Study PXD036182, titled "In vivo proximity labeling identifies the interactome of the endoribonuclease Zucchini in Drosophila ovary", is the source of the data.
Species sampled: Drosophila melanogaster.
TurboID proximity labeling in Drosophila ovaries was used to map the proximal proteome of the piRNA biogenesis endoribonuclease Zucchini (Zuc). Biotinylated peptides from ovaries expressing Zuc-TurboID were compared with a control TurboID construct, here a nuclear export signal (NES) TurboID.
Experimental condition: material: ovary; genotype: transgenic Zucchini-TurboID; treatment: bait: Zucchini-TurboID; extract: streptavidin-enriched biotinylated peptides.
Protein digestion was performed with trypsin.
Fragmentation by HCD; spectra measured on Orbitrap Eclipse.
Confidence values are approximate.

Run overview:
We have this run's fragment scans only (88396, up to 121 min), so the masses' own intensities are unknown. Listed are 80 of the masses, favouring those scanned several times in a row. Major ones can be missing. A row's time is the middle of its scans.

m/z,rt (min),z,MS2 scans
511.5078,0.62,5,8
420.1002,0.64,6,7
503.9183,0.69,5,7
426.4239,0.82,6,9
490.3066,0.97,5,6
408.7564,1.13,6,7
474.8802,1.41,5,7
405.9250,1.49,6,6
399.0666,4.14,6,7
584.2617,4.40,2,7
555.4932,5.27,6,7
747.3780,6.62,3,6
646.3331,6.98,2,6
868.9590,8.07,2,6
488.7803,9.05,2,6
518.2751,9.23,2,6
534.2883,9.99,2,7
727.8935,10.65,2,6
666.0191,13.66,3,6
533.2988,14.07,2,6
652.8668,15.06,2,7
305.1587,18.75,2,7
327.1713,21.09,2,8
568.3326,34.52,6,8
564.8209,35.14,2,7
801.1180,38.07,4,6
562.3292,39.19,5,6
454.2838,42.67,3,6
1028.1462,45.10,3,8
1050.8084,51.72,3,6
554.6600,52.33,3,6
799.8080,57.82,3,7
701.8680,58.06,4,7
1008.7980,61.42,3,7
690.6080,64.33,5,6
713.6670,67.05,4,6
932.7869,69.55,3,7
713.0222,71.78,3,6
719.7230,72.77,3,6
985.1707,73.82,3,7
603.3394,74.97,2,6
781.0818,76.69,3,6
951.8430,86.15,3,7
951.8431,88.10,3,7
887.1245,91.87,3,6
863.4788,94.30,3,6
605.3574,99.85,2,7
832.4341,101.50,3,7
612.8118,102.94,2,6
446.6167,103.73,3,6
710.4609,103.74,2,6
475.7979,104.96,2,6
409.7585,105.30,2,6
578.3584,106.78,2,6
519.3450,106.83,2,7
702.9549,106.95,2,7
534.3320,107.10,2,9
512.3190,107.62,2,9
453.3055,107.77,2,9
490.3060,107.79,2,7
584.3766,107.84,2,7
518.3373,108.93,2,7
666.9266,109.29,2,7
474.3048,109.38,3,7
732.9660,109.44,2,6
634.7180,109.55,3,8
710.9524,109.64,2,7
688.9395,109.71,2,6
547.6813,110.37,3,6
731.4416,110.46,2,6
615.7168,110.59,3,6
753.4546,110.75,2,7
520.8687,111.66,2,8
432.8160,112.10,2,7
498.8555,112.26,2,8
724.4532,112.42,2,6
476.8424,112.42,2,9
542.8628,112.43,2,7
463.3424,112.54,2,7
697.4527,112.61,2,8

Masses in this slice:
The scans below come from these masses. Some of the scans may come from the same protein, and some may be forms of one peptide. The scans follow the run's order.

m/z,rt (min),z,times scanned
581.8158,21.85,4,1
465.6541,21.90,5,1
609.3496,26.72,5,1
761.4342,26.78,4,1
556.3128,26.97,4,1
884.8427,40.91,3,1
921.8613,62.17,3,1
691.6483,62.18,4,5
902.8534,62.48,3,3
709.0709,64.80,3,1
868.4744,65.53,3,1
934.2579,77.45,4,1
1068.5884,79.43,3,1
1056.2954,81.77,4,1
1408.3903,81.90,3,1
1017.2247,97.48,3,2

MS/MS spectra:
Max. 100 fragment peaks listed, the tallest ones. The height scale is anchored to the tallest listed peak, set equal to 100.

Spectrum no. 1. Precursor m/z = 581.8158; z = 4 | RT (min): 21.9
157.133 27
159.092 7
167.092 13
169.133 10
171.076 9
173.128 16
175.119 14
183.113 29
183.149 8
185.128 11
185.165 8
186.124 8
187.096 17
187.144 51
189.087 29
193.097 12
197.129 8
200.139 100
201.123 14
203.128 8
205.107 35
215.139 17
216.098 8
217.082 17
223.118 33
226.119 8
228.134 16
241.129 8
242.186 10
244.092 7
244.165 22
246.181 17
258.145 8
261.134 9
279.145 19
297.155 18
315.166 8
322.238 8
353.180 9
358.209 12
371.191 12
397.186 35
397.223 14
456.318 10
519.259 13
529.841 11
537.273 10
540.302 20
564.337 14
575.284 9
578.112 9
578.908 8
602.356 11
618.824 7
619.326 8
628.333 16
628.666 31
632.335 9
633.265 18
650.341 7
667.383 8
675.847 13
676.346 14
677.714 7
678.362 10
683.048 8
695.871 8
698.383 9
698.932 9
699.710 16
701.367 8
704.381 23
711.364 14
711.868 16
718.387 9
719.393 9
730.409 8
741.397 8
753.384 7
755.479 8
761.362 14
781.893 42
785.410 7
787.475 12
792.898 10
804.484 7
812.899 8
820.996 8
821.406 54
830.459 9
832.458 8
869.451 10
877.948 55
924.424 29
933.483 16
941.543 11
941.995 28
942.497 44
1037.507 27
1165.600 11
Peak labels:
- y2, 244.17
- y3, 358.21
- y5, 633.27
- y6, 761.36
- y7, 924.42
- y8, 1037.51
- y8(2+), 519.26
- y9, 1165.60
- y10(2+), 618.82
- y11(2+), 675.85
- y12(2+), 711.36
- y13(2+), 792.90
- y14(2+), 821.41
- y15(2+), 877.95
- y16(2+), 942.00
- y16(3+), 628.33
- y18(3+), 699.71
- b2, 228.13
- y14-17(2+), 812.90
- y16-17(2+), 933.48
- a2, 200.14
- ITIK internal, 456.32
- y10(2+) 13C, 619.33
- y16(3+) 13C, 628.67
- y11(2+) 13C, 676.35
- y12(2+) 13C, 711.87
- y16(2+) 13C, 942.50
Suggested sequence: NITIKLGYANAKIYKC[Carbamidomethyl]DNPK (secure, 99%)
From: Eukaryotic translation initiation factor 2 subunit 3 (eIF2gamma, Q24208)

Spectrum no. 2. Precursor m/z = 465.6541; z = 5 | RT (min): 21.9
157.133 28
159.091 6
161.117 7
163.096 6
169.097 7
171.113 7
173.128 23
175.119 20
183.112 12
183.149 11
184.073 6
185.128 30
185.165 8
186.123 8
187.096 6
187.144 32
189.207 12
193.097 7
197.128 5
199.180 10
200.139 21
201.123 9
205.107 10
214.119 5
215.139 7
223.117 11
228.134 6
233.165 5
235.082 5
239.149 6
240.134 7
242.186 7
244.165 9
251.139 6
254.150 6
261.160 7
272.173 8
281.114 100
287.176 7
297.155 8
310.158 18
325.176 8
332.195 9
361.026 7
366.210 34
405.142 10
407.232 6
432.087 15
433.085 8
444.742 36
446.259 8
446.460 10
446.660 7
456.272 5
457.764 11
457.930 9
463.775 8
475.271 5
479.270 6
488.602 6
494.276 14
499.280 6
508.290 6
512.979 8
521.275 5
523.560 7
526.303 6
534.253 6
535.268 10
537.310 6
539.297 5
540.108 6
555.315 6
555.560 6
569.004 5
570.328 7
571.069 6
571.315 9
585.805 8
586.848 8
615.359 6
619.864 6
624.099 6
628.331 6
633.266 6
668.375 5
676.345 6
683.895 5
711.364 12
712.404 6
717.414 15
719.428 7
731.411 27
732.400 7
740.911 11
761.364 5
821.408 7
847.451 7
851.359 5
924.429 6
The same neutral mass as scan 1, in a different charge state and at about the same time. Shared peaks include scan 1's b2, y2, y5, y6, y7, y12(2+), y14(2+) and y16(3+).
Peak labels:
- y2, 244.17
- y5, 633.27
- y6, 761.36
- y7, 924.43
- y12(2+), 711.36
- y14(2+), 821.41
- y16(3+), 628.33
- b2, 228.13
- b9-17(2+), 479.27
- b11-18(2+), 571.32
- a2, 200.14
Suggested sequence: NITIKLGYANAKIYKC[Carbamidomethyl]DNPK (probable, 90%)
From: Eukaryotic translation initiation factor 2 subunit 3 (eIF2gamma, Q24208)

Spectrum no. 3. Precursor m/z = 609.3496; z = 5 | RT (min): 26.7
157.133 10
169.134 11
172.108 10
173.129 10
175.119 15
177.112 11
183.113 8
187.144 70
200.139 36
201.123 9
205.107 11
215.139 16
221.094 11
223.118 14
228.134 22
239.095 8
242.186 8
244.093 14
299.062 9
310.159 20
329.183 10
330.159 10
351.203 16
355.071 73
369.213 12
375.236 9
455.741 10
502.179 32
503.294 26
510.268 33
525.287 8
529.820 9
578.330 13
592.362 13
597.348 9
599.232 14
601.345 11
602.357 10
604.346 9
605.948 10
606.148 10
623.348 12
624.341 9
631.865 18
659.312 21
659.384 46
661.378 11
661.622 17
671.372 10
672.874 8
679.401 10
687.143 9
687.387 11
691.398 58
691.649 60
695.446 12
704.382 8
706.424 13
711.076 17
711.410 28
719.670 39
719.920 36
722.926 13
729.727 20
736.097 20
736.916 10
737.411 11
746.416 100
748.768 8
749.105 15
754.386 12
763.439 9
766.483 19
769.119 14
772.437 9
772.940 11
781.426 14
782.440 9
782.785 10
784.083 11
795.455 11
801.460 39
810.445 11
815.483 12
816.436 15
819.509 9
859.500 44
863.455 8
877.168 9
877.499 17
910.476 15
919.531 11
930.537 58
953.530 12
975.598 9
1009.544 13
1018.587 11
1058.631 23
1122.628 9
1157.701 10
Peak labels:
- y1, 175.12
- y3, 375.24
- y4, 503.29
- y5, 602.36
- y6, 659.38
- y7, 746.42
- y8, 859.50
- y9, 930.54
- y10, 1058.63
- y10(2+), 529.82
- y11, 1157.70
- y14(2+), 722.93
- y16(2+), 815.48
- y18(2+), 919.53
- y21(3+), 711.08
- y22(3+), 748.77
- y24(3+), 801.46
- y26(3+), 877.17
- b24(3+), 795.46
- b5-18, 510.27
- b6-18, 623.35
- b6-17, 624.34
- b8-18, 781.43
- a2, 172.11
- precursor-17(5+), 605.95
- TIN internal, 329.18
- precursor-17(5+) 13C, 606.15
- y21(3+) 13C, 711.41
- y22(3+) 13C, 749.11
- y26(3+) 13C, 877.50
Suggested sequence: QATINIGTIGHVAHGKSTVVKAISGVQTVR (secure, 99%)
From: Eukaryotic translation initiation factor 2 subunit 3 (eIF2gamma, Q24208) (or a close relative)

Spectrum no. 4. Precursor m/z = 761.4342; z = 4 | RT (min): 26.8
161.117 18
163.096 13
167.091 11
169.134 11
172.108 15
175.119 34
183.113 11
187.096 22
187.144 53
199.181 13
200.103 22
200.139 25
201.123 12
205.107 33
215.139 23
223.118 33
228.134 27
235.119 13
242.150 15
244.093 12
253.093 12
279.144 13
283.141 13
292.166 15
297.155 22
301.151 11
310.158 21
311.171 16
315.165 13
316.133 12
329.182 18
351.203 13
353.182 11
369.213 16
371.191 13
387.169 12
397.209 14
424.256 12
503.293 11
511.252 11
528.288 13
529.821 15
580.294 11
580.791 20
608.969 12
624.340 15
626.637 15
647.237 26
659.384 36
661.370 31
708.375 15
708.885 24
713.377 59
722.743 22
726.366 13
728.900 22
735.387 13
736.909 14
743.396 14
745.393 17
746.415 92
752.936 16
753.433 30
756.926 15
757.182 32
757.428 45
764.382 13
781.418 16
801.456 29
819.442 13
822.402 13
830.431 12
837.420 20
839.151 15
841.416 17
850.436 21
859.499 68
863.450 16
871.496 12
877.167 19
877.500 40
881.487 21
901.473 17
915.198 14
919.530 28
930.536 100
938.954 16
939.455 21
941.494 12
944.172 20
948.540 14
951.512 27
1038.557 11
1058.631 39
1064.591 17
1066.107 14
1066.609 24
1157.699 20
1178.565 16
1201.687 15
The same neutral mass as scan 3, in a different charge state and at about the same time. Recurring here: that scan's y8, y9, y10, y10(2+), y11, y18(2+), y24(3+) and y26(3+).
Peak labels:
- y1, 175.12
- y4, 503.29
- y6, 659.38
- y7, 746.42
- y8, 859.50
- y9, 930.54
- y10, 1058.63
- y10(2+), 529.82
- y11, 1157.70
- y18(2+), 919.53
- y21(2+), 1066.11
- y24(2+), 1201.69
- y24(3+), 801.46
- y25(3+), 839.15
- y26(3+), 877.17
- y28(3+), 948.54
- b2, 200.10
- b3, 301.15
- b3-18, 283.14
- b4-17, 397.21
- b5-17, 511.25
- b6-17, 624.34
- b8-18, 781.42
- a2, 172.11
- precursor-18(4+), 756.93
- precursor-17(4+), 757.18
- TIN-18 internal, 311.17
- TIN internal, 329.18
- precursor-17(4+) 13C, 757.43
- y26(3+) 13C, 877.50
- y21(2+) 13C, 1066.61
Suggested sequence: QATINIGTIGHVAHGKSTVVKAISGVQTVR (secure, 99%)
From: Eukaryotic translation initiation factor 2 subunit 3 (eIF2gamma, Q24208) (or a close relative)

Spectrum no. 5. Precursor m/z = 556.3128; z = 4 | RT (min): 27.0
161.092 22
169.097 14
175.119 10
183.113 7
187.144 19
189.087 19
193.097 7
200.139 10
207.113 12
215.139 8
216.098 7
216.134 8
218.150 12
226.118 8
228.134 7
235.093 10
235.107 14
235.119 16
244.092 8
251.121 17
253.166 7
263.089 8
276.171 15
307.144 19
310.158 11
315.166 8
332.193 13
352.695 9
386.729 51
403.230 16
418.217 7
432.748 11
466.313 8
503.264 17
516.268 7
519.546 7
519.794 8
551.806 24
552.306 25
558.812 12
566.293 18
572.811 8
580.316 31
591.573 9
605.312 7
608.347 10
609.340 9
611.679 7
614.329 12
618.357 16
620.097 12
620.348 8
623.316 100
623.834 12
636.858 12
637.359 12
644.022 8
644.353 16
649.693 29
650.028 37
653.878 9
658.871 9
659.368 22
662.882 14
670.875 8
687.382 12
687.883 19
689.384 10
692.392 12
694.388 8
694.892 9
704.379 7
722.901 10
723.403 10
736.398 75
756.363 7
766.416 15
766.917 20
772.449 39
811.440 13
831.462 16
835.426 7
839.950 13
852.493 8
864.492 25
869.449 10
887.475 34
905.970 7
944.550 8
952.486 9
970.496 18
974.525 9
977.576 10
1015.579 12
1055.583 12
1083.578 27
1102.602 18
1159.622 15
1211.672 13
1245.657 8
Peak labels:
- y2, 218.15
- y3, 332.19
- y4, 403.23
- y5, 566.29
- y6, 623.32
- y7, 736.40
- y8, 864.49
- y8(2+), 432.75
- y9, 977.58
- y15(2+), 852.49
- y16(3+), 611.68
- y17(3+), 649.69
- y18(3+), 692.39
- y18(4+), 519.55
- b2, 276.17
- b8(2+), 516.27
- b9(2+), 572.81
- b10, 1245.66
- y2-18, 200.14
- y3-17, 315.17
- b5-18, 614.33
- b11-18(2+), 670.88
- precursor-18(4+), 551.81
- y18(4+) 13C, 519.79
- y17(3+) 13C, 650.03
Suggested sequence: FKNELERNITIKLGYANAK (secure, 99%)
From: Eukaryotic translation initiation factor 2 subunit 3 (eIF2gamma, Q24208)

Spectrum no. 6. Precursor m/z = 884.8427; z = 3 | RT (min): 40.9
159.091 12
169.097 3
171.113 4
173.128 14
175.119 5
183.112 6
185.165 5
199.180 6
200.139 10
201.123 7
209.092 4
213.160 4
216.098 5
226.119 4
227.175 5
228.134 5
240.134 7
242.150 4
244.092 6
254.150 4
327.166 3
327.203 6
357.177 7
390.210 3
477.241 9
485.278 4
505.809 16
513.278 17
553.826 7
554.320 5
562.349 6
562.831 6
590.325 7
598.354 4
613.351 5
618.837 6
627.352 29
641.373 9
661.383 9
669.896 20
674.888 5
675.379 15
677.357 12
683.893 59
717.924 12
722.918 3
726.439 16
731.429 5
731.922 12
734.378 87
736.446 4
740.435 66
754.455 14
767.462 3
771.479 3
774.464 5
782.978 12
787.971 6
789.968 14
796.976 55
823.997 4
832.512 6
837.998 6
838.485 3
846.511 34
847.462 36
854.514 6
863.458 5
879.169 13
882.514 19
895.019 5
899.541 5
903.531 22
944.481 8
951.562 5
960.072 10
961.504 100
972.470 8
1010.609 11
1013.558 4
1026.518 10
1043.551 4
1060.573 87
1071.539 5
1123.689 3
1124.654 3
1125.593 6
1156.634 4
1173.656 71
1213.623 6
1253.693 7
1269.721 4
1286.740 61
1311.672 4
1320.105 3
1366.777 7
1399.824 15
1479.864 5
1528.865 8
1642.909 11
Peak labels:
- y1, 175.12
- y4, 390.21
- y5, 477.24
- y6, 590.33
- y7, 677.36
- y8, 734.38
- y9, 847.46
- y10, 961.50
- y11, 1060.57
- y12, 1173.66
- y13, 1286.74
- y14, 1399.82
- y15, 1528.87
- y16, 1642.91
- b5, 513.28
- b6, 641.37
- b7, 754.46
- b8, 882.51
- b9, 1010.61
- b9(2+), 505.81
- b10, 1124.65
- b10(2+), 562.83
- b11, 1253.69
- b11(2+), 627.35
- b12, 1366.78
- b12(2+), 683.89
- b13, 1479.86
- b13(2+), 740.44
- b14(2+), 796.98
- b15(2+), 846.51
- b16(2+), 903.53
- b17(2+), 960.07
- y10-17, 944.48
- y11-17, 1043.55
- y12-17, 1156.63
- y13-17, 1269.72
- b7-18, 736.45
- b10-18(2+), 553.83
- b10-17(2+), 554.32
- b11-17(2+), 618.84
- b12-18(2+), 674.89
- b12-17(2+), 675.38
- b13-18(2+), 731.43
- b13-17(2+), 731.92
- b14-18(2+), 787.97
- b15-17(2+), 838.00
- b16-17(2+), 895.02
- b17-17(2+), 951.56
- a8, 854.51
- precursor-17(3+), 879.17
- IG internal, 171.11
- SL-28 internal, 173.13
- SL-18 internal, 183.11
- LV-28 internal, 185.17
- IL-28 internal, 199.18
- NI-28 internal, 200.14
- SL internal, 201.12
- LV internal, 213.16
- TGG internal, 216.10
- IL internal, 227.18
- NI internal, 228.13
- LQ internal, 242.15
- NE internal, 244.09
- LVN internal, 327.20
- NEI internal, 357.18
Suggested sequence: GARVEKLQKNEILLVNIGSLSTGGR (secure, 99%)
From: Eukaryotic translation initiation factor 2 subunit 3 (eIF2gamma, Q24208)

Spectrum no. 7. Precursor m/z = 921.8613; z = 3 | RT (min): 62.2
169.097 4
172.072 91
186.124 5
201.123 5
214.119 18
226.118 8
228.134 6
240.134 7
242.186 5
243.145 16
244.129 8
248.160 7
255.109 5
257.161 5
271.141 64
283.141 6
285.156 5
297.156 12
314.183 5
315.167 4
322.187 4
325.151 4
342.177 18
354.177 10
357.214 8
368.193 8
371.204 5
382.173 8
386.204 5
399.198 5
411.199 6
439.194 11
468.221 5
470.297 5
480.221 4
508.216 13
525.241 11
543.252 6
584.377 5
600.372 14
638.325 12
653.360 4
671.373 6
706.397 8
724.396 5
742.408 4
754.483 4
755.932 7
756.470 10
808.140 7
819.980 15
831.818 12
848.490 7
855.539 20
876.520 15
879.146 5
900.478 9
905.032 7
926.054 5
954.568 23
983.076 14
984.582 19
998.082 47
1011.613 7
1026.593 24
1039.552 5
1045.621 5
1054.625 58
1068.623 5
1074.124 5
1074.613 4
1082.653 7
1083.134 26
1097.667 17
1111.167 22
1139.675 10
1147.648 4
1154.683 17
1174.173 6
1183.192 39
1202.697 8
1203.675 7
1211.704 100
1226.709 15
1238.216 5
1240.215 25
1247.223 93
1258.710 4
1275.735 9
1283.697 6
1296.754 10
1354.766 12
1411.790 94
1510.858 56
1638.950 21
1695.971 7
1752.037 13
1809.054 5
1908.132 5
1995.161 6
Peak labels:
- y2, 248.16
- y6, 600.37
- y7, 756.47
- y8, 855.54
- y9, 984.58
- y10, 1097.67
- y11, 1226.71
- y12, 1354.77
- y13, 1411.79
- y13(2+), 706.40
- y14, 1510.86
- y14(2+), 755.93
- y15, 1638.95
- y15(2+), 819.98
- y16, 1752.04
- y16(2+), 876.52
- y17(2+), 926.05
- y18, 1908.13
- y18(2+), 954.57
- y19, 1995.16
- y19(2+), 998.08
- y20(2+), 1054.63
- y21(2+), 1111.17
- y22(2+), 1154.68
- y23(2+), 1183.19
- y24(2+), 1211.70
- y25(2+), 1247.22
- y25(3+), 831.82
- y26(2+), 1296.75
- b2, 172.07
- b3, 271.14
- b4, 342.18
- b5, 399.20
- b7, 543.25
- b26(2+), 1258.71
- y20-18(2+), 1045.62
- y24-18(2+), 1202.70
- y25-18(2+), 1238.22
- b7-18, 525.24
- b8-18, 638.33
- a3, 243.15
- a4, 314.18
- a5, 371.20
- SI internal, 201.12
- SGV-18 internal, 226.12
- GVA internal, 228.13
- LK internal, 242.19
- SGV internal, 244.13
- VGQ internal, 285.16
- GGSI internal, 315.17
- LSGV internal, 357.21
Suggested sequence: [Carbamidomethyl]-GGVAGGSILSGVLKVGQEIEVRPGVVTK (favoured, 70%) or anything else (outside chance, 30%)
From: Eukaryotic translation initiation factor 2 subunit 3 (eIF2gamma, Q24208), if the peptide is right

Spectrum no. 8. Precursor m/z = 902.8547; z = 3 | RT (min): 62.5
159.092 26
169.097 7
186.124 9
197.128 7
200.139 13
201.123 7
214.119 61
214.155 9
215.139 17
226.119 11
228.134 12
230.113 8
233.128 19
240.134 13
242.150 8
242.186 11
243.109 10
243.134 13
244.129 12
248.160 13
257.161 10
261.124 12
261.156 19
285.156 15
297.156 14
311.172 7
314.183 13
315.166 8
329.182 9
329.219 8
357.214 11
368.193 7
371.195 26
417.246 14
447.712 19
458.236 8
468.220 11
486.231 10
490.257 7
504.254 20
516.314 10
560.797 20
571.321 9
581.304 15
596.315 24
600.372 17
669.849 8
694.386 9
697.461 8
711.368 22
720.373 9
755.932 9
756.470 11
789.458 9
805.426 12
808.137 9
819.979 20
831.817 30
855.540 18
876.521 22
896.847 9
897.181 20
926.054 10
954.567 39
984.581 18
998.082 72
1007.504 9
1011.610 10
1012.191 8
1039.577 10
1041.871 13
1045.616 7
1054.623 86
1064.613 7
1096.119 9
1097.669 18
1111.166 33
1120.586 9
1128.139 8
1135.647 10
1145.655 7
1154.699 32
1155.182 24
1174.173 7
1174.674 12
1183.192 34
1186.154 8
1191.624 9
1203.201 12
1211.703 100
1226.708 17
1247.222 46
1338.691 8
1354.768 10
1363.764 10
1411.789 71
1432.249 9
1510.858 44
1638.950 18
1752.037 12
Peak labels:
- y2, 248.16
- y6, 600.37
- y7, 756.47
- y8, 855.54
- y9, 984.58
- y10, 1097.67
- y11, 1226.71
- y12, 1354.77
- y13, 1411.79
- y14, 1510.86
- y14(2+), 755.93
- y15, 1638.95
- y15(2+), 819.98
- y16, 1752.04
- y16(2+), 876.52
- y17(2+), 926.05
- y18(2+), 954.57
- y19(2+), 998.08
- y20(2+), 1054.62
- y21(2+), 1111.17
- y23(2+), 1183.19
- y24(2+), 1211.70
- y25(2+), 1247.22
- y25(3+), 831.82
- b3, 214.12
- b4, 285.16
- b7, 486.23
- y3-18, 329.22
- y4-17(2+), 215.14
- y20-18(2+), 1045.62
- y23-17(2+), 1174.67
- y24-17(2+), 1203.20
- b7-18, 468.22
- b8-18, 581.30
- b9-18, 694.39
- a3, 186.12
- a4, 257.16
- a7, 458.24
- precursor-18(3+), 896.85
- precursor-17(3+), 897.18
- SI internal, 201.12
- SGV-18 internal, 226.12
- GVA internal, 228.13
- LK internal, 242.19
- EI internal, 243.13
- SGV internal, 244.13
- GGSI internal, 315.17
- LSGV internal, 357.21
Suggested sequence: GGVAGGSILSGVLKVGQEIEVRPGVVTK (secure, 99%)
From: Eukaryotic translation initiation factor 2 subunit 3 (eIF2gamma, Q24208)
Likely co-fragmented peptide: NGQTREHALLAFTLGVKQLIVGVNK [z=3] - y2 261.16, y4 417.25, y5 516.31, b9 1007.50, b10 1120.59, b11 1191.62, b12 1338.69

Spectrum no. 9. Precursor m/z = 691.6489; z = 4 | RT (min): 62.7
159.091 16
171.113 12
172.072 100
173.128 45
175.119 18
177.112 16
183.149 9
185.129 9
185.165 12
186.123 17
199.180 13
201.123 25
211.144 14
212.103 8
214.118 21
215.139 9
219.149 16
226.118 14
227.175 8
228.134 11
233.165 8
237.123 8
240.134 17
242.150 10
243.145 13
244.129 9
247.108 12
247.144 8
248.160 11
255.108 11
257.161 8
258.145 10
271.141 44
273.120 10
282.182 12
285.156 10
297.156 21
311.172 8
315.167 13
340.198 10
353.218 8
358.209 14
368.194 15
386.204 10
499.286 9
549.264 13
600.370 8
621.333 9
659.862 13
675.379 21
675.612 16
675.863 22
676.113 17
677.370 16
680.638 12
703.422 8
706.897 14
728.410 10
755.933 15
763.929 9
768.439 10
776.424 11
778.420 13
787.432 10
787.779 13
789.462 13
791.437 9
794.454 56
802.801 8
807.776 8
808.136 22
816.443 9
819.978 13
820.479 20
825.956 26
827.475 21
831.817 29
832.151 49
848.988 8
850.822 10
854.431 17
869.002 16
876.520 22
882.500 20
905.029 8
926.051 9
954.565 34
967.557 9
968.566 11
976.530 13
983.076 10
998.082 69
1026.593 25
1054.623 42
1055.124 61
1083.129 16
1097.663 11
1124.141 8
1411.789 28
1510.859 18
Peak labels: none made
Suggested sequence: none found

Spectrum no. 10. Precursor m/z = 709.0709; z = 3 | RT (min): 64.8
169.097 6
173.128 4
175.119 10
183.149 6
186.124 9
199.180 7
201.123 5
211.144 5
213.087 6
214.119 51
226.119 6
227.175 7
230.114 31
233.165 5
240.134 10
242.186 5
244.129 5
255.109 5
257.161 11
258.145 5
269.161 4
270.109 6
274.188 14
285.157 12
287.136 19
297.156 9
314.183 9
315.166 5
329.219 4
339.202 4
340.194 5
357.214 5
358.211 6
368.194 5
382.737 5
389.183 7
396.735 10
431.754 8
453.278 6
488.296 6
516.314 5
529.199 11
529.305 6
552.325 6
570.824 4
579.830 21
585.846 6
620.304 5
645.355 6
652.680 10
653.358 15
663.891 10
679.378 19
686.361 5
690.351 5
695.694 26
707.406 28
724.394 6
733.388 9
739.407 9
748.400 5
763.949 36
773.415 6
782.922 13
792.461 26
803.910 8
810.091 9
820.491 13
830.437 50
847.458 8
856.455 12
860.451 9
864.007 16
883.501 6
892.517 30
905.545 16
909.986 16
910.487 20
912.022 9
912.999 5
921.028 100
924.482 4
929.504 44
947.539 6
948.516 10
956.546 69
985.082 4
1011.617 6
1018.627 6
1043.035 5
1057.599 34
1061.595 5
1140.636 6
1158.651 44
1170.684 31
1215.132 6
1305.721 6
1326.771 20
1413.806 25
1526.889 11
Relative to scan 8, the neutral mass is about 581.35 Da lighter. The peaks in common include that scan's b3 and b4. Moved by the same mass: scan 8's y7 to 175.12 (y1 here), y8 to 274.19 (y2 here), y10 to 516.31 (y4 here), y11 to 645.36 (y5 here), y12 to 773.42 (y6 here).
Peak labels:
- y1, 175.12
- y2, 274.19
- y4, 516.31
- y5, 645.36
- y6, 773.42
- y7, 830.44
- y8, 929.50
- y9, 1057.60
- y9(2+), 529.31
- y10, 1170.68
- y10(2+), 585.85
- y12, 1326.77
- y12(2+), 663.89
- y13, 1413.81
- y13(2+), 707.41
- y14, 1526.89
- y14(2+), 763.95
- y15(2+), 820.49
- y16(2+), 864.01
- y17(2+), 892.52
- y18(2+), 921.03
- y19(2+), 956.55
- b3, 214.12
- b4, 285.16
- b11, 856.46
- y2-17, 257.16
- y18-18(2+), 912.02
- y19-18(2+), 947.54
- a3, 186.12
- SI-28 internal, 173.13
- IL-28 internal, 199.18
- SI internal, 201.12
- SGV-18 internal, 226.12
- IL internal, 227.18
- GSI-18 internal, 240.13
- LK internal, 242.19
- SGV internal, 244.13
- GSI internal, 258.15
- GGSI internal, 315.17
- LSGV internal, 357.21
Suggested sequence: GGVAGGSILSGVLKVGQEIEVR (secure, 99%)
From: Eukaryotic translation initiation factor 2 subunit 3 (eIF2gamma, Q24208)

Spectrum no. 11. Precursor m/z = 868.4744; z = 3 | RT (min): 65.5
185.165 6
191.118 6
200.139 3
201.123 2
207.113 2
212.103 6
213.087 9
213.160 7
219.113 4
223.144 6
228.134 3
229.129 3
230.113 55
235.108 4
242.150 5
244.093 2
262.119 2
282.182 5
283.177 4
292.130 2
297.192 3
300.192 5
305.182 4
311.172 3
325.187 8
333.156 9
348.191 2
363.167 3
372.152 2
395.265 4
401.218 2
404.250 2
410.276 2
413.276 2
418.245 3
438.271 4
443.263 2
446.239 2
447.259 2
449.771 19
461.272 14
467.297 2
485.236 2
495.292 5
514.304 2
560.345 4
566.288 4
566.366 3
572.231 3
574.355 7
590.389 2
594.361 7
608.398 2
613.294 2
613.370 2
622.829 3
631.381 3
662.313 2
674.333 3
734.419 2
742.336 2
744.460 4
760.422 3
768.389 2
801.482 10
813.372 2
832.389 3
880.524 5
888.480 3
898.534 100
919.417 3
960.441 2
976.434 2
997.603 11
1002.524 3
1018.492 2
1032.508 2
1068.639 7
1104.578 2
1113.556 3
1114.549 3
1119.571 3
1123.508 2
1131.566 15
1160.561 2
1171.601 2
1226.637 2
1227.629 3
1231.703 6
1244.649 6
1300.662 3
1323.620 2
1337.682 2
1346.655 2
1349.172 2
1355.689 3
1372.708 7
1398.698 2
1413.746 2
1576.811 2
Peak labels:
- y3, 305.18
- y4, 404.25
- y5, 461.27
- y6, 574.36
- y8, 744.46
- y9, 801.48
- y10, 898.53
- y10(2+), 449.77
- y11, 997.60
- y12, 1068.64
- y13, 1231.70
- b2, 213.16
- b3, 300.19
- b4, 413.28
- b5, 560.35
- b6, 631.38
- b7, 760.42
- b8, 888.48
- b9, 1002.52
- b10, 1131.57
- b11, 1244.65
- b12, 1372.71
- y5-18, 443.26
- y10-18, 880.52
- b3-18, 282.18
- b4-18, 395.27
- b6-18, 613.37
- b10-18, 1113.56
- b10-17, 1114.55
- b11-18, 1226.64
- b11-17, 1227.63
- b12-17, 1355.69
- a2, 185.17
- FA-28 internal, 191.12
- SL internal, 201.12
- YA-28 internal, 207.11
- PGG internal, 212.10
- FA internal, 219.11
- GGL internal, 228.13
- YA internal, 235.11
- LQ internal, 242.15
- NE internal, 244.09
- QY internal, 292.13
- VPGG internal, 311.17
- AVPG internal, 325.19
- SLF internal, 348.19
- QYA internal, 363.17
- EQN internal, 372.15
- PGGLI internal, 438.27
- VSLF internal, 447.26
- QNEL internal, 485.24
- PGGLIG internal, 495.29
Suggested sequence: IVSLFAEQNELQYAVPGGLIGVGTK (secure, 99%)
From: Eukaryotic translation initiation factor 2 subunit 3 (eIF2gamma, Q24208)

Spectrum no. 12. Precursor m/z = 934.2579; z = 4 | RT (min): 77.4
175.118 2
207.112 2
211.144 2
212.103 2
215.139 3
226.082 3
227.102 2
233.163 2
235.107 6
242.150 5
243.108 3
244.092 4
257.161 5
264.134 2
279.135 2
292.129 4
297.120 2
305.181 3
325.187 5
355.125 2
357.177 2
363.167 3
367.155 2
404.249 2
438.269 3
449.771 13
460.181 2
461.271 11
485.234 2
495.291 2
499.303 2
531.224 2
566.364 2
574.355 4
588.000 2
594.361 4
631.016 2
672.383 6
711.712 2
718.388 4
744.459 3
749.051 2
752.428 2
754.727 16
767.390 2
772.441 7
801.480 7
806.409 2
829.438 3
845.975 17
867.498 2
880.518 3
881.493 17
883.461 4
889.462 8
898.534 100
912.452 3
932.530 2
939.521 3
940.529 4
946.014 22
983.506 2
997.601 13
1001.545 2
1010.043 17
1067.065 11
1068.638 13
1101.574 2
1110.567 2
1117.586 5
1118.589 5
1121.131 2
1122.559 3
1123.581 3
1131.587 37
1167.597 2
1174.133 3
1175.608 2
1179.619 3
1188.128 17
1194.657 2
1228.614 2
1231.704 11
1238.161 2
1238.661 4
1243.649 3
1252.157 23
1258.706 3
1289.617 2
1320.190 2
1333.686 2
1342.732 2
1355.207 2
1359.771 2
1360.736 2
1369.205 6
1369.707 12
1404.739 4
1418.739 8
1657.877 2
Relative to scan 11, this peptide measures about 1130.60 Da heavier. Recurring here: scan 11's y6, y8, y9, y10, y10(2+), y11, y12 and y13.
Peak labels:
- y3, 305.18
- y4, 404.25
- y5, 461.27
- y6, 574.36
- y8, 744.46
- y9, 801.48
- y10, 898.53
- y10(2+), 449.77
- y11, 997.60
- y11(2+), 499.30
- y12, 1068.64
- y13, 1231.70
- y14, 1359.77
- b2, 215.14
- b11(2+), 672.38
- b13(2+), 772.44
- b14(2+), 845.98
- b15(2+), 881.49
- b15(3+), 588.00
- b16(2+), 946.01
- b16(3+), 631.02
- b17(2+), 1010.04
- b18(2+), 1067.07
- b18(3+), 711.71
- b19(3+), 754.73
- b20(2+), 1188.13
- b21(2+), 1252.16
- b22(2+), 1333.69
- b22(3+), 889.46
- b23(2+), 1369.21
- b24(2+), 1418.74
- y10-18, 880.52
- y14-17, 1342.73
- b20-17(2+), 1179.62
- b21-17(2+), 1243.65
- FS-28 internal, 207.11
- PI internal, 211.14
- PGG internal, 212.10
- NE-18 internal, 226.08
- FS internal, 235.11
- LQ internal, 242.15
- QN internal, 243.11
- NE internal, 244.09
- QY-28 internal, 264.13
- QY internal, 292.13
- AVPG internal, 325.19
- NEL internal, 357.18
- QYA internal, 363.17
- PGGLI internal, 438.27
- QNEL internal, 485.23
- PGGLIG internal, 495.29
- b23(2+) 13C, 1369.71
Suggested sequence: ITC[Carbamidomethyl]RPIFSRIVSLFAEQNELQYAVPGGLIGVGTK (secure, 99%)
From: Eukaryotic translation initiation factor 2 subunit 3 (eIF2gamma, Q24208)

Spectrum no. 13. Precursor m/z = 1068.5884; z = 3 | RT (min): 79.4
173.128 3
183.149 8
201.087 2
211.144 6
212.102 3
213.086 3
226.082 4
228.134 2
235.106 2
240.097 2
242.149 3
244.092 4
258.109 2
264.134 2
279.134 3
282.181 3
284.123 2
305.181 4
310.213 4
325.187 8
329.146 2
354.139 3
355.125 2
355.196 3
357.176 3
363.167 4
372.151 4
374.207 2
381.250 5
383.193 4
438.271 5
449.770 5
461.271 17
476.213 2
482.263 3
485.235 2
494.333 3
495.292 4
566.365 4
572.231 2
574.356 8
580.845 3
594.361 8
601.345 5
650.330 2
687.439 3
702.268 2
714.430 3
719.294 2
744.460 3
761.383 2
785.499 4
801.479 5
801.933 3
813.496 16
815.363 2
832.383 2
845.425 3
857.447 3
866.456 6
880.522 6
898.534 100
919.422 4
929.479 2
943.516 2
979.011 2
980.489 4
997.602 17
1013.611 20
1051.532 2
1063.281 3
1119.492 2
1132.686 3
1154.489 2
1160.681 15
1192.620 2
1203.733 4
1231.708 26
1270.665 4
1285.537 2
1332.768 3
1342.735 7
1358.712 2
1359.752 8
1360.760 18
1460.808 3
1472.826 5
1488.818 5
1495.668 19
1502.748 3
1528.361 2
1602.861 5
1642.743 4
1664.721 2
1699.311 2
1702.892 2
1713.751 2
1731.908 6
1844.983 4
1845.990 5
Compared with scan 12, this peptide measures about 530.26 Da lighter. Shared peaks include that scan's y5, y6, y8, y9, y10, y10(2+), y11 and y14. Shifted by that mass, divided by the ion's charge: scan 12's b14(2+) to 580.85 (b10(2+) here), b18(2+) to 801.93 (b14(2+) here).
Peak labels:
- y3, 305.18
- y5, 461.27
- y6, 574.36
- y7, 687.44
- y8, 744.46
- y9, 801.48
- y10, 898.53
- y10(2+), 449.77
- y11, 997.60
- y14, 1359.75
- b2, 211.14
- b5, 601.35
- b6, 714.43
- b7, 813.50
- b9, 1013.61
- b10, 1160.68
- b10(2+), 580.85
- b11, 1231.71
- b12, 1360.76
- b13, 1488.82
- b14, 1602.86
- b14(2+), 801.93
- b15, 1731.91
- b15(2+), 866.46
- b16, 1844.98
- y10-18, 880.52
- b15-18(2+), 857.45
- a2, 183.15
- a7, 785.50
- a10, 1132.69
- a12, 1332.77
- AE internal, 201.09
- PGG internal, 212.10
- NE-18 internal, 226.08
- GGL internal, 228.13
- FS internal, 235.11
- EQ-18 internal, 240.10
- LQ internal, 242.15
- NE internal, 244.09
- EQ internal, 258.11
- AVPG internal, 325.19
- AEQ internal, 329.15
- EQN-18 internal, 354.14
- NEL internal, 357.18
- QYA internal, 363.17
- EQN internal, 372.15
- PGGLI internal, 438.27
- FAEQ internal, 476.21
- QNEL internal, 485.24
- PGGLIG internal, 495.29
- b16 13C, 1845.99
Suggested sequence: PIFSRIVSLFAEQNELQYAVPGGLIGVGTK (secure, 99%)
From: Eukaryotic translation initiation factor 2 subunit 3 (eIF2gamma, Q24208)

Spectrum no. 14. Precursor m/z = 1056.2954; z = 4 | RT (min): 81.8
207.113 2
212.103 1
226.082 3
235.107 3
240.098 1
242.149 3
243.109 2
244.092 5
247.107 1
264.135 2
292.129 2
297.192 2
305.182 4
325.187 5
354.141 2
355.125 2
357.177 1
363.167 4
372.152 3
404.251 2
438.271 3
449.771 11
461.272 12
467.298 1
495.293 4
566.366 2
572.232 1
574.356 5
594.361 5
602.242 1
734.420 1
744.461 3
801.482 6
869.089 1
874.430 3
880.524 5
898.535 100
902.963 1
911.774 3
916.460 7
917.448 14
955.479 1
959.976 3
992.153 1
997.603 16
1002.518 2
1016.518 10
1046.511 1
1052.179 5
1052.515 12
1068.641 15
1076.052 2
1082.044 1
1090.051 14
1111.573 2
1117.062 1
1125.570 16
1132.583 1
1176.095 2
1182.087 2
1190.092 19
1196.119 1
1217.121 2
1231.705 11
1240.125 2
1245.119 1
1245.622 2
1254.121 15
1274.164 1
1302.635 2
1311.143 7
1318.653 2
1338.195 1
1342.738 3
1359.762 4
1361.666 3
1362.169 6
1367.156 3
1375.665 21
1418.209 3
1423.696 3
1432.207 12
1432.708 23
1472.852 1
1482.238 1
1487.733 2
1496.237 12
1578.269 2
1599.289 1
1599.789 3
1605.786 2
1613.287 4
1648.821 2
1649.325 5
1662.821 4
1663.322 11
Against scan 12, this peptide measures about 488.15 Da heavier. Recurring here: scan 12's y8, y9, y10, y10(2+), y11, y12, y13 and y14. Moved by the same mass, divided by the ion's charge: that scan's b11(2+) to 916.46 (b16(2+) here), b13(2+) to 1016.52 (b18(2+) here), b14(2+) to 1090.05 (b19(2+) here), b15(2+) to 1125.57 (b20(2+) here), b16(2+) to 1190.09 (b21(2+) here).
Peak labels:
- y3, 305.18
- y4, 404.25
- y5, 461.27
- y6, 574.36
- y8, 744.46
- y9, 801.48
- y10, 898.54
- y10(2+), 449.77
- y11, 997.60
- y12, 1068.64
- y13, 1231.71
- y14, 1359.76
- y15, 1472.85
- b6, 602.24
- b16(2+), 916.46
- b17(2+), 959.98
- b18(2+), 1016.52
- b19(2+), 1090.05
- b20(2+), 1125.57
- b21(2+), 1190.09
- b22(2+), 1254.12
- b23(2+), 1311.14
- b23(3+), 874.43
- b24(2+), 1375.67
- b24(3+), 917.45
- b25(2+), 1432.21
- b26(2+), 1496.24
- b27(3+), 1052.18
- b28(2+), 1613.29
- b29(2+), 1662.82
- y10-18, 880.52
- y14-17, 1342.74
- b20-17(2+), 1117.06
- b22-18(2+), 1245.12
- b23-17(2+), 1302.64
- b24-17(2+), 1367.16
- b25-17(2+), 1423.70
- b26-17(2+), 1487.73
- FS-28 internal, 207.11
- PGG internal, 212.10
- NE-18 internal, 226.08
- FS internal, 235.11
- LQ internal, 242.15
- QN internal, 243.11
- NE internal, 244.09
- QY-28 internal, 264.14
- QY internal, 292.13
- AVPG internal, 325.19
- EQN-18 internal, 354.14
- NEL internal, 357.18
- QYA internal, 363.17
- EQN internal, 372.15
- PGGLI internal, 438.27
- PGGLIG internal, 495.29
- b27(3+) 13C, 1052.52
- b22-18(2+) 13C, 1245.62
- b25(2+) 13C, 1432.71
- b29(2+) 13C, 1663.32
Suggested sequence: DSDGNITC[Carbamidomethyl]RPIFSRIVSLFAEQNELQYAVPGGLIGVGTK (secure, 99%)
From: Eukaryotic translation initiation factor 2 subunit 3 (eIF2gamma, Q24208)

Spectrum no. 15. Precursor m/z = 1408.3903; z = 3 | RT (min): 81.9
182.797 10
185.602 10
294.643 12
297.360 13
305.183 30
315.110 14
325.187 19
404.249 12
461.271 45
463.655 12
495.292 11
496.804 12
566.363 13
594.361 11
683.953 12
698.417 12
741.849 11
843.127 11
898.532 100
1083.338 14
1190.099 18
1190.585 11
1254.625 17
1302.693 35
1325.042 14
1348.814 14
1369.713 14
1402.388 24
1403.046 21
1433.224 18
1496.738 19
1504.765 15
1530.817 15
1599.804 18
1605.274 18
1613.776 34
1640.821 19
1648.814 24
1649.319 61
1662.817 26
Peak labels:
- y3, 305.18
- y4, 404.25
- y5, 461.27
- y10, 898.53
- y36(3+), 1302.69
- b21(2+), 1190.59
- b22(2+), 1254.63
- b26(2+), 1496.74
- b28(2+), 1613.78
- b28-17(2+), 1605.27
- precursor-18(3+), 1402.39
- AVPG internal, 325.19
- PGGLIG internal, 495.29
Suggested sequence: DSDGN[Deamidated]ITC[Carbamidomethyl]RPIFSRIVSLFAEQNELQYAVPGGLIGVGTK (outside chance, 20%) or DSDGNITC[Carbamidomethyl]RPIFSRIVSLFAEQNELQYAVPGGLIGVGTK as its M+1 isotope (outside chance, 15%) or DSDGNITC[Carbamidomethyl]RPIFSRIVSLFAEQ[Deamidated]NELQYAVPGGLIGVGTK (outside chance, 5%) or anything else (uncertain, 60%)
From: Eukaryotic translation initiation factor 2 subunit 3 (eIF2gamma, Q24208), if the peptide is right

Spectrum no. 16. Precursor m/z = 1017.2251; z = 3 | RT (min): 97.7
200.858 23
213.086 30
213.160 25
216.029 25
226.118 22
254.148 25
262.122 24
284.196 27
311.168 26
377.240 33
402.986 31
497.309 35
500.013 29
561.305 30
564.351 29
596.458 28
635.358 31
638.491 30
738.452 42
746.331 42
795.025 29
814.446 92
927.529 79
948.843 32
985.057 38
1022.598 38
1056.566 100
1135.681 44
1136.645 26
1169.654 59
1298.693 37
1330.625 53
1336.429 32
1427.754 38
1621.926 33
Peak labels:
- y4, 564.35
- y6, 814.45
- y7, 927.53
- y8, 1056.57
- y9, 1169.65
- y10, 1298.69
- b2, 213.16
- b5, 497.31
- b8, 738.45
- b11, 1022.60
- b12, 1135.68
- PD internal, 213.09
- PDIYQE internal, 746.33
Suggested sequence: LVGQVLGAVGQLPDIYQELEISYYLLR (probable, 90%)
From: Eukaryotic translation initiation factor 2 subunit 3 (eIF2gamma, Q24208)

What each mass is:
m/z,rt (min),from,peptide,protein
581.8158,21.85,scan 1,NITIKLGYANAKIYKC[Carbamidomethyl]DNPK,eIF2gamma
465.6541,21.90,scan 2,NITIKLGYANAKIYKC[Carbamidomethyl]DNPK,eIF2gamma
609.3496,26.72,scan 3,QATINIGTIGHVAHGKSTVVKAISGVQTVR,eIF2gamma (or a close relative)
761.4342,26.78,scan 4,QATINIGTIGHVAHGKSTVVKAISGVQTVR,eIF2gamma (or a close relative)
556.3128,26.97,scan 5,FKNELERNITIKLGYANAK,eIF2gamma
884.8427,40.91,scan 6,GARVEKLQKNEILLVNIGSLSTGGR,eIF2gamma
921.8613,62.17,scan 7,[Carbamidomethyl]-GGVAGGSILSGVLKVGQEIEVRPGVVTK (uncertain),"eIF2gamma, if the peptide is right"
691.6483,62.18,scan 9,unknown,-
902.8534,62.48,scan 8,GGVAGGSILSGVLKVGQEIEVRPGVVTK,eIF2gamma
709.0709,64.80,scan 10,GGVAGGSILSGVLKVGQEIEVR,eIF2gamma
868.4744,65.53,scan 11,IVSLFAEQNELQYAVPGGLIGVGTK,eIF2gamma
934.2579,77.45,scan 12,ITC[Carbamidomethyl]RPIFSRIVSLFAEQNELQYAVPGGLIGVGTK,eIF2gamma
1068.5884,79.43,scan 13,PIFSRIVSLFAEQNELQYAVPGGLIGVGTK,eIF2gamma
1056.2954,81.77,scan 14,DSDGNITC[Carbamidomethyl]RPIFSRIVSLFAEQNELQYAVPGGLIGVGTK,eIF2gamma
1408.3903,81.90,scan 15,DSDGN[Deamidated]ITC[Carbamidomethyl]RPIFSRIVSLFAEQNELQYAVPGGLIGVGTK (only a guess),"eIF2gamma, if the peptide is right"
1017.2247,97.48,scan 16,LVGQVLGAVGQLPDIYQELEISYYLLR,eIF2gamma

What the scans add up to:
- Scans 1, 2, 3, 4, 5, 6, 8, 10, 11, 12, 13, 14 and 16: 11 peptides of Eukaryotic translation initiation factor 2 subunit 3 (eIF2gamma, Q24208). These scans cover residues 38-94, 275-341, 352-378 and 391-415 of its 475 residues. 1 of the peptides could also come from a close relative. Scans 7 and 15 may belong here too.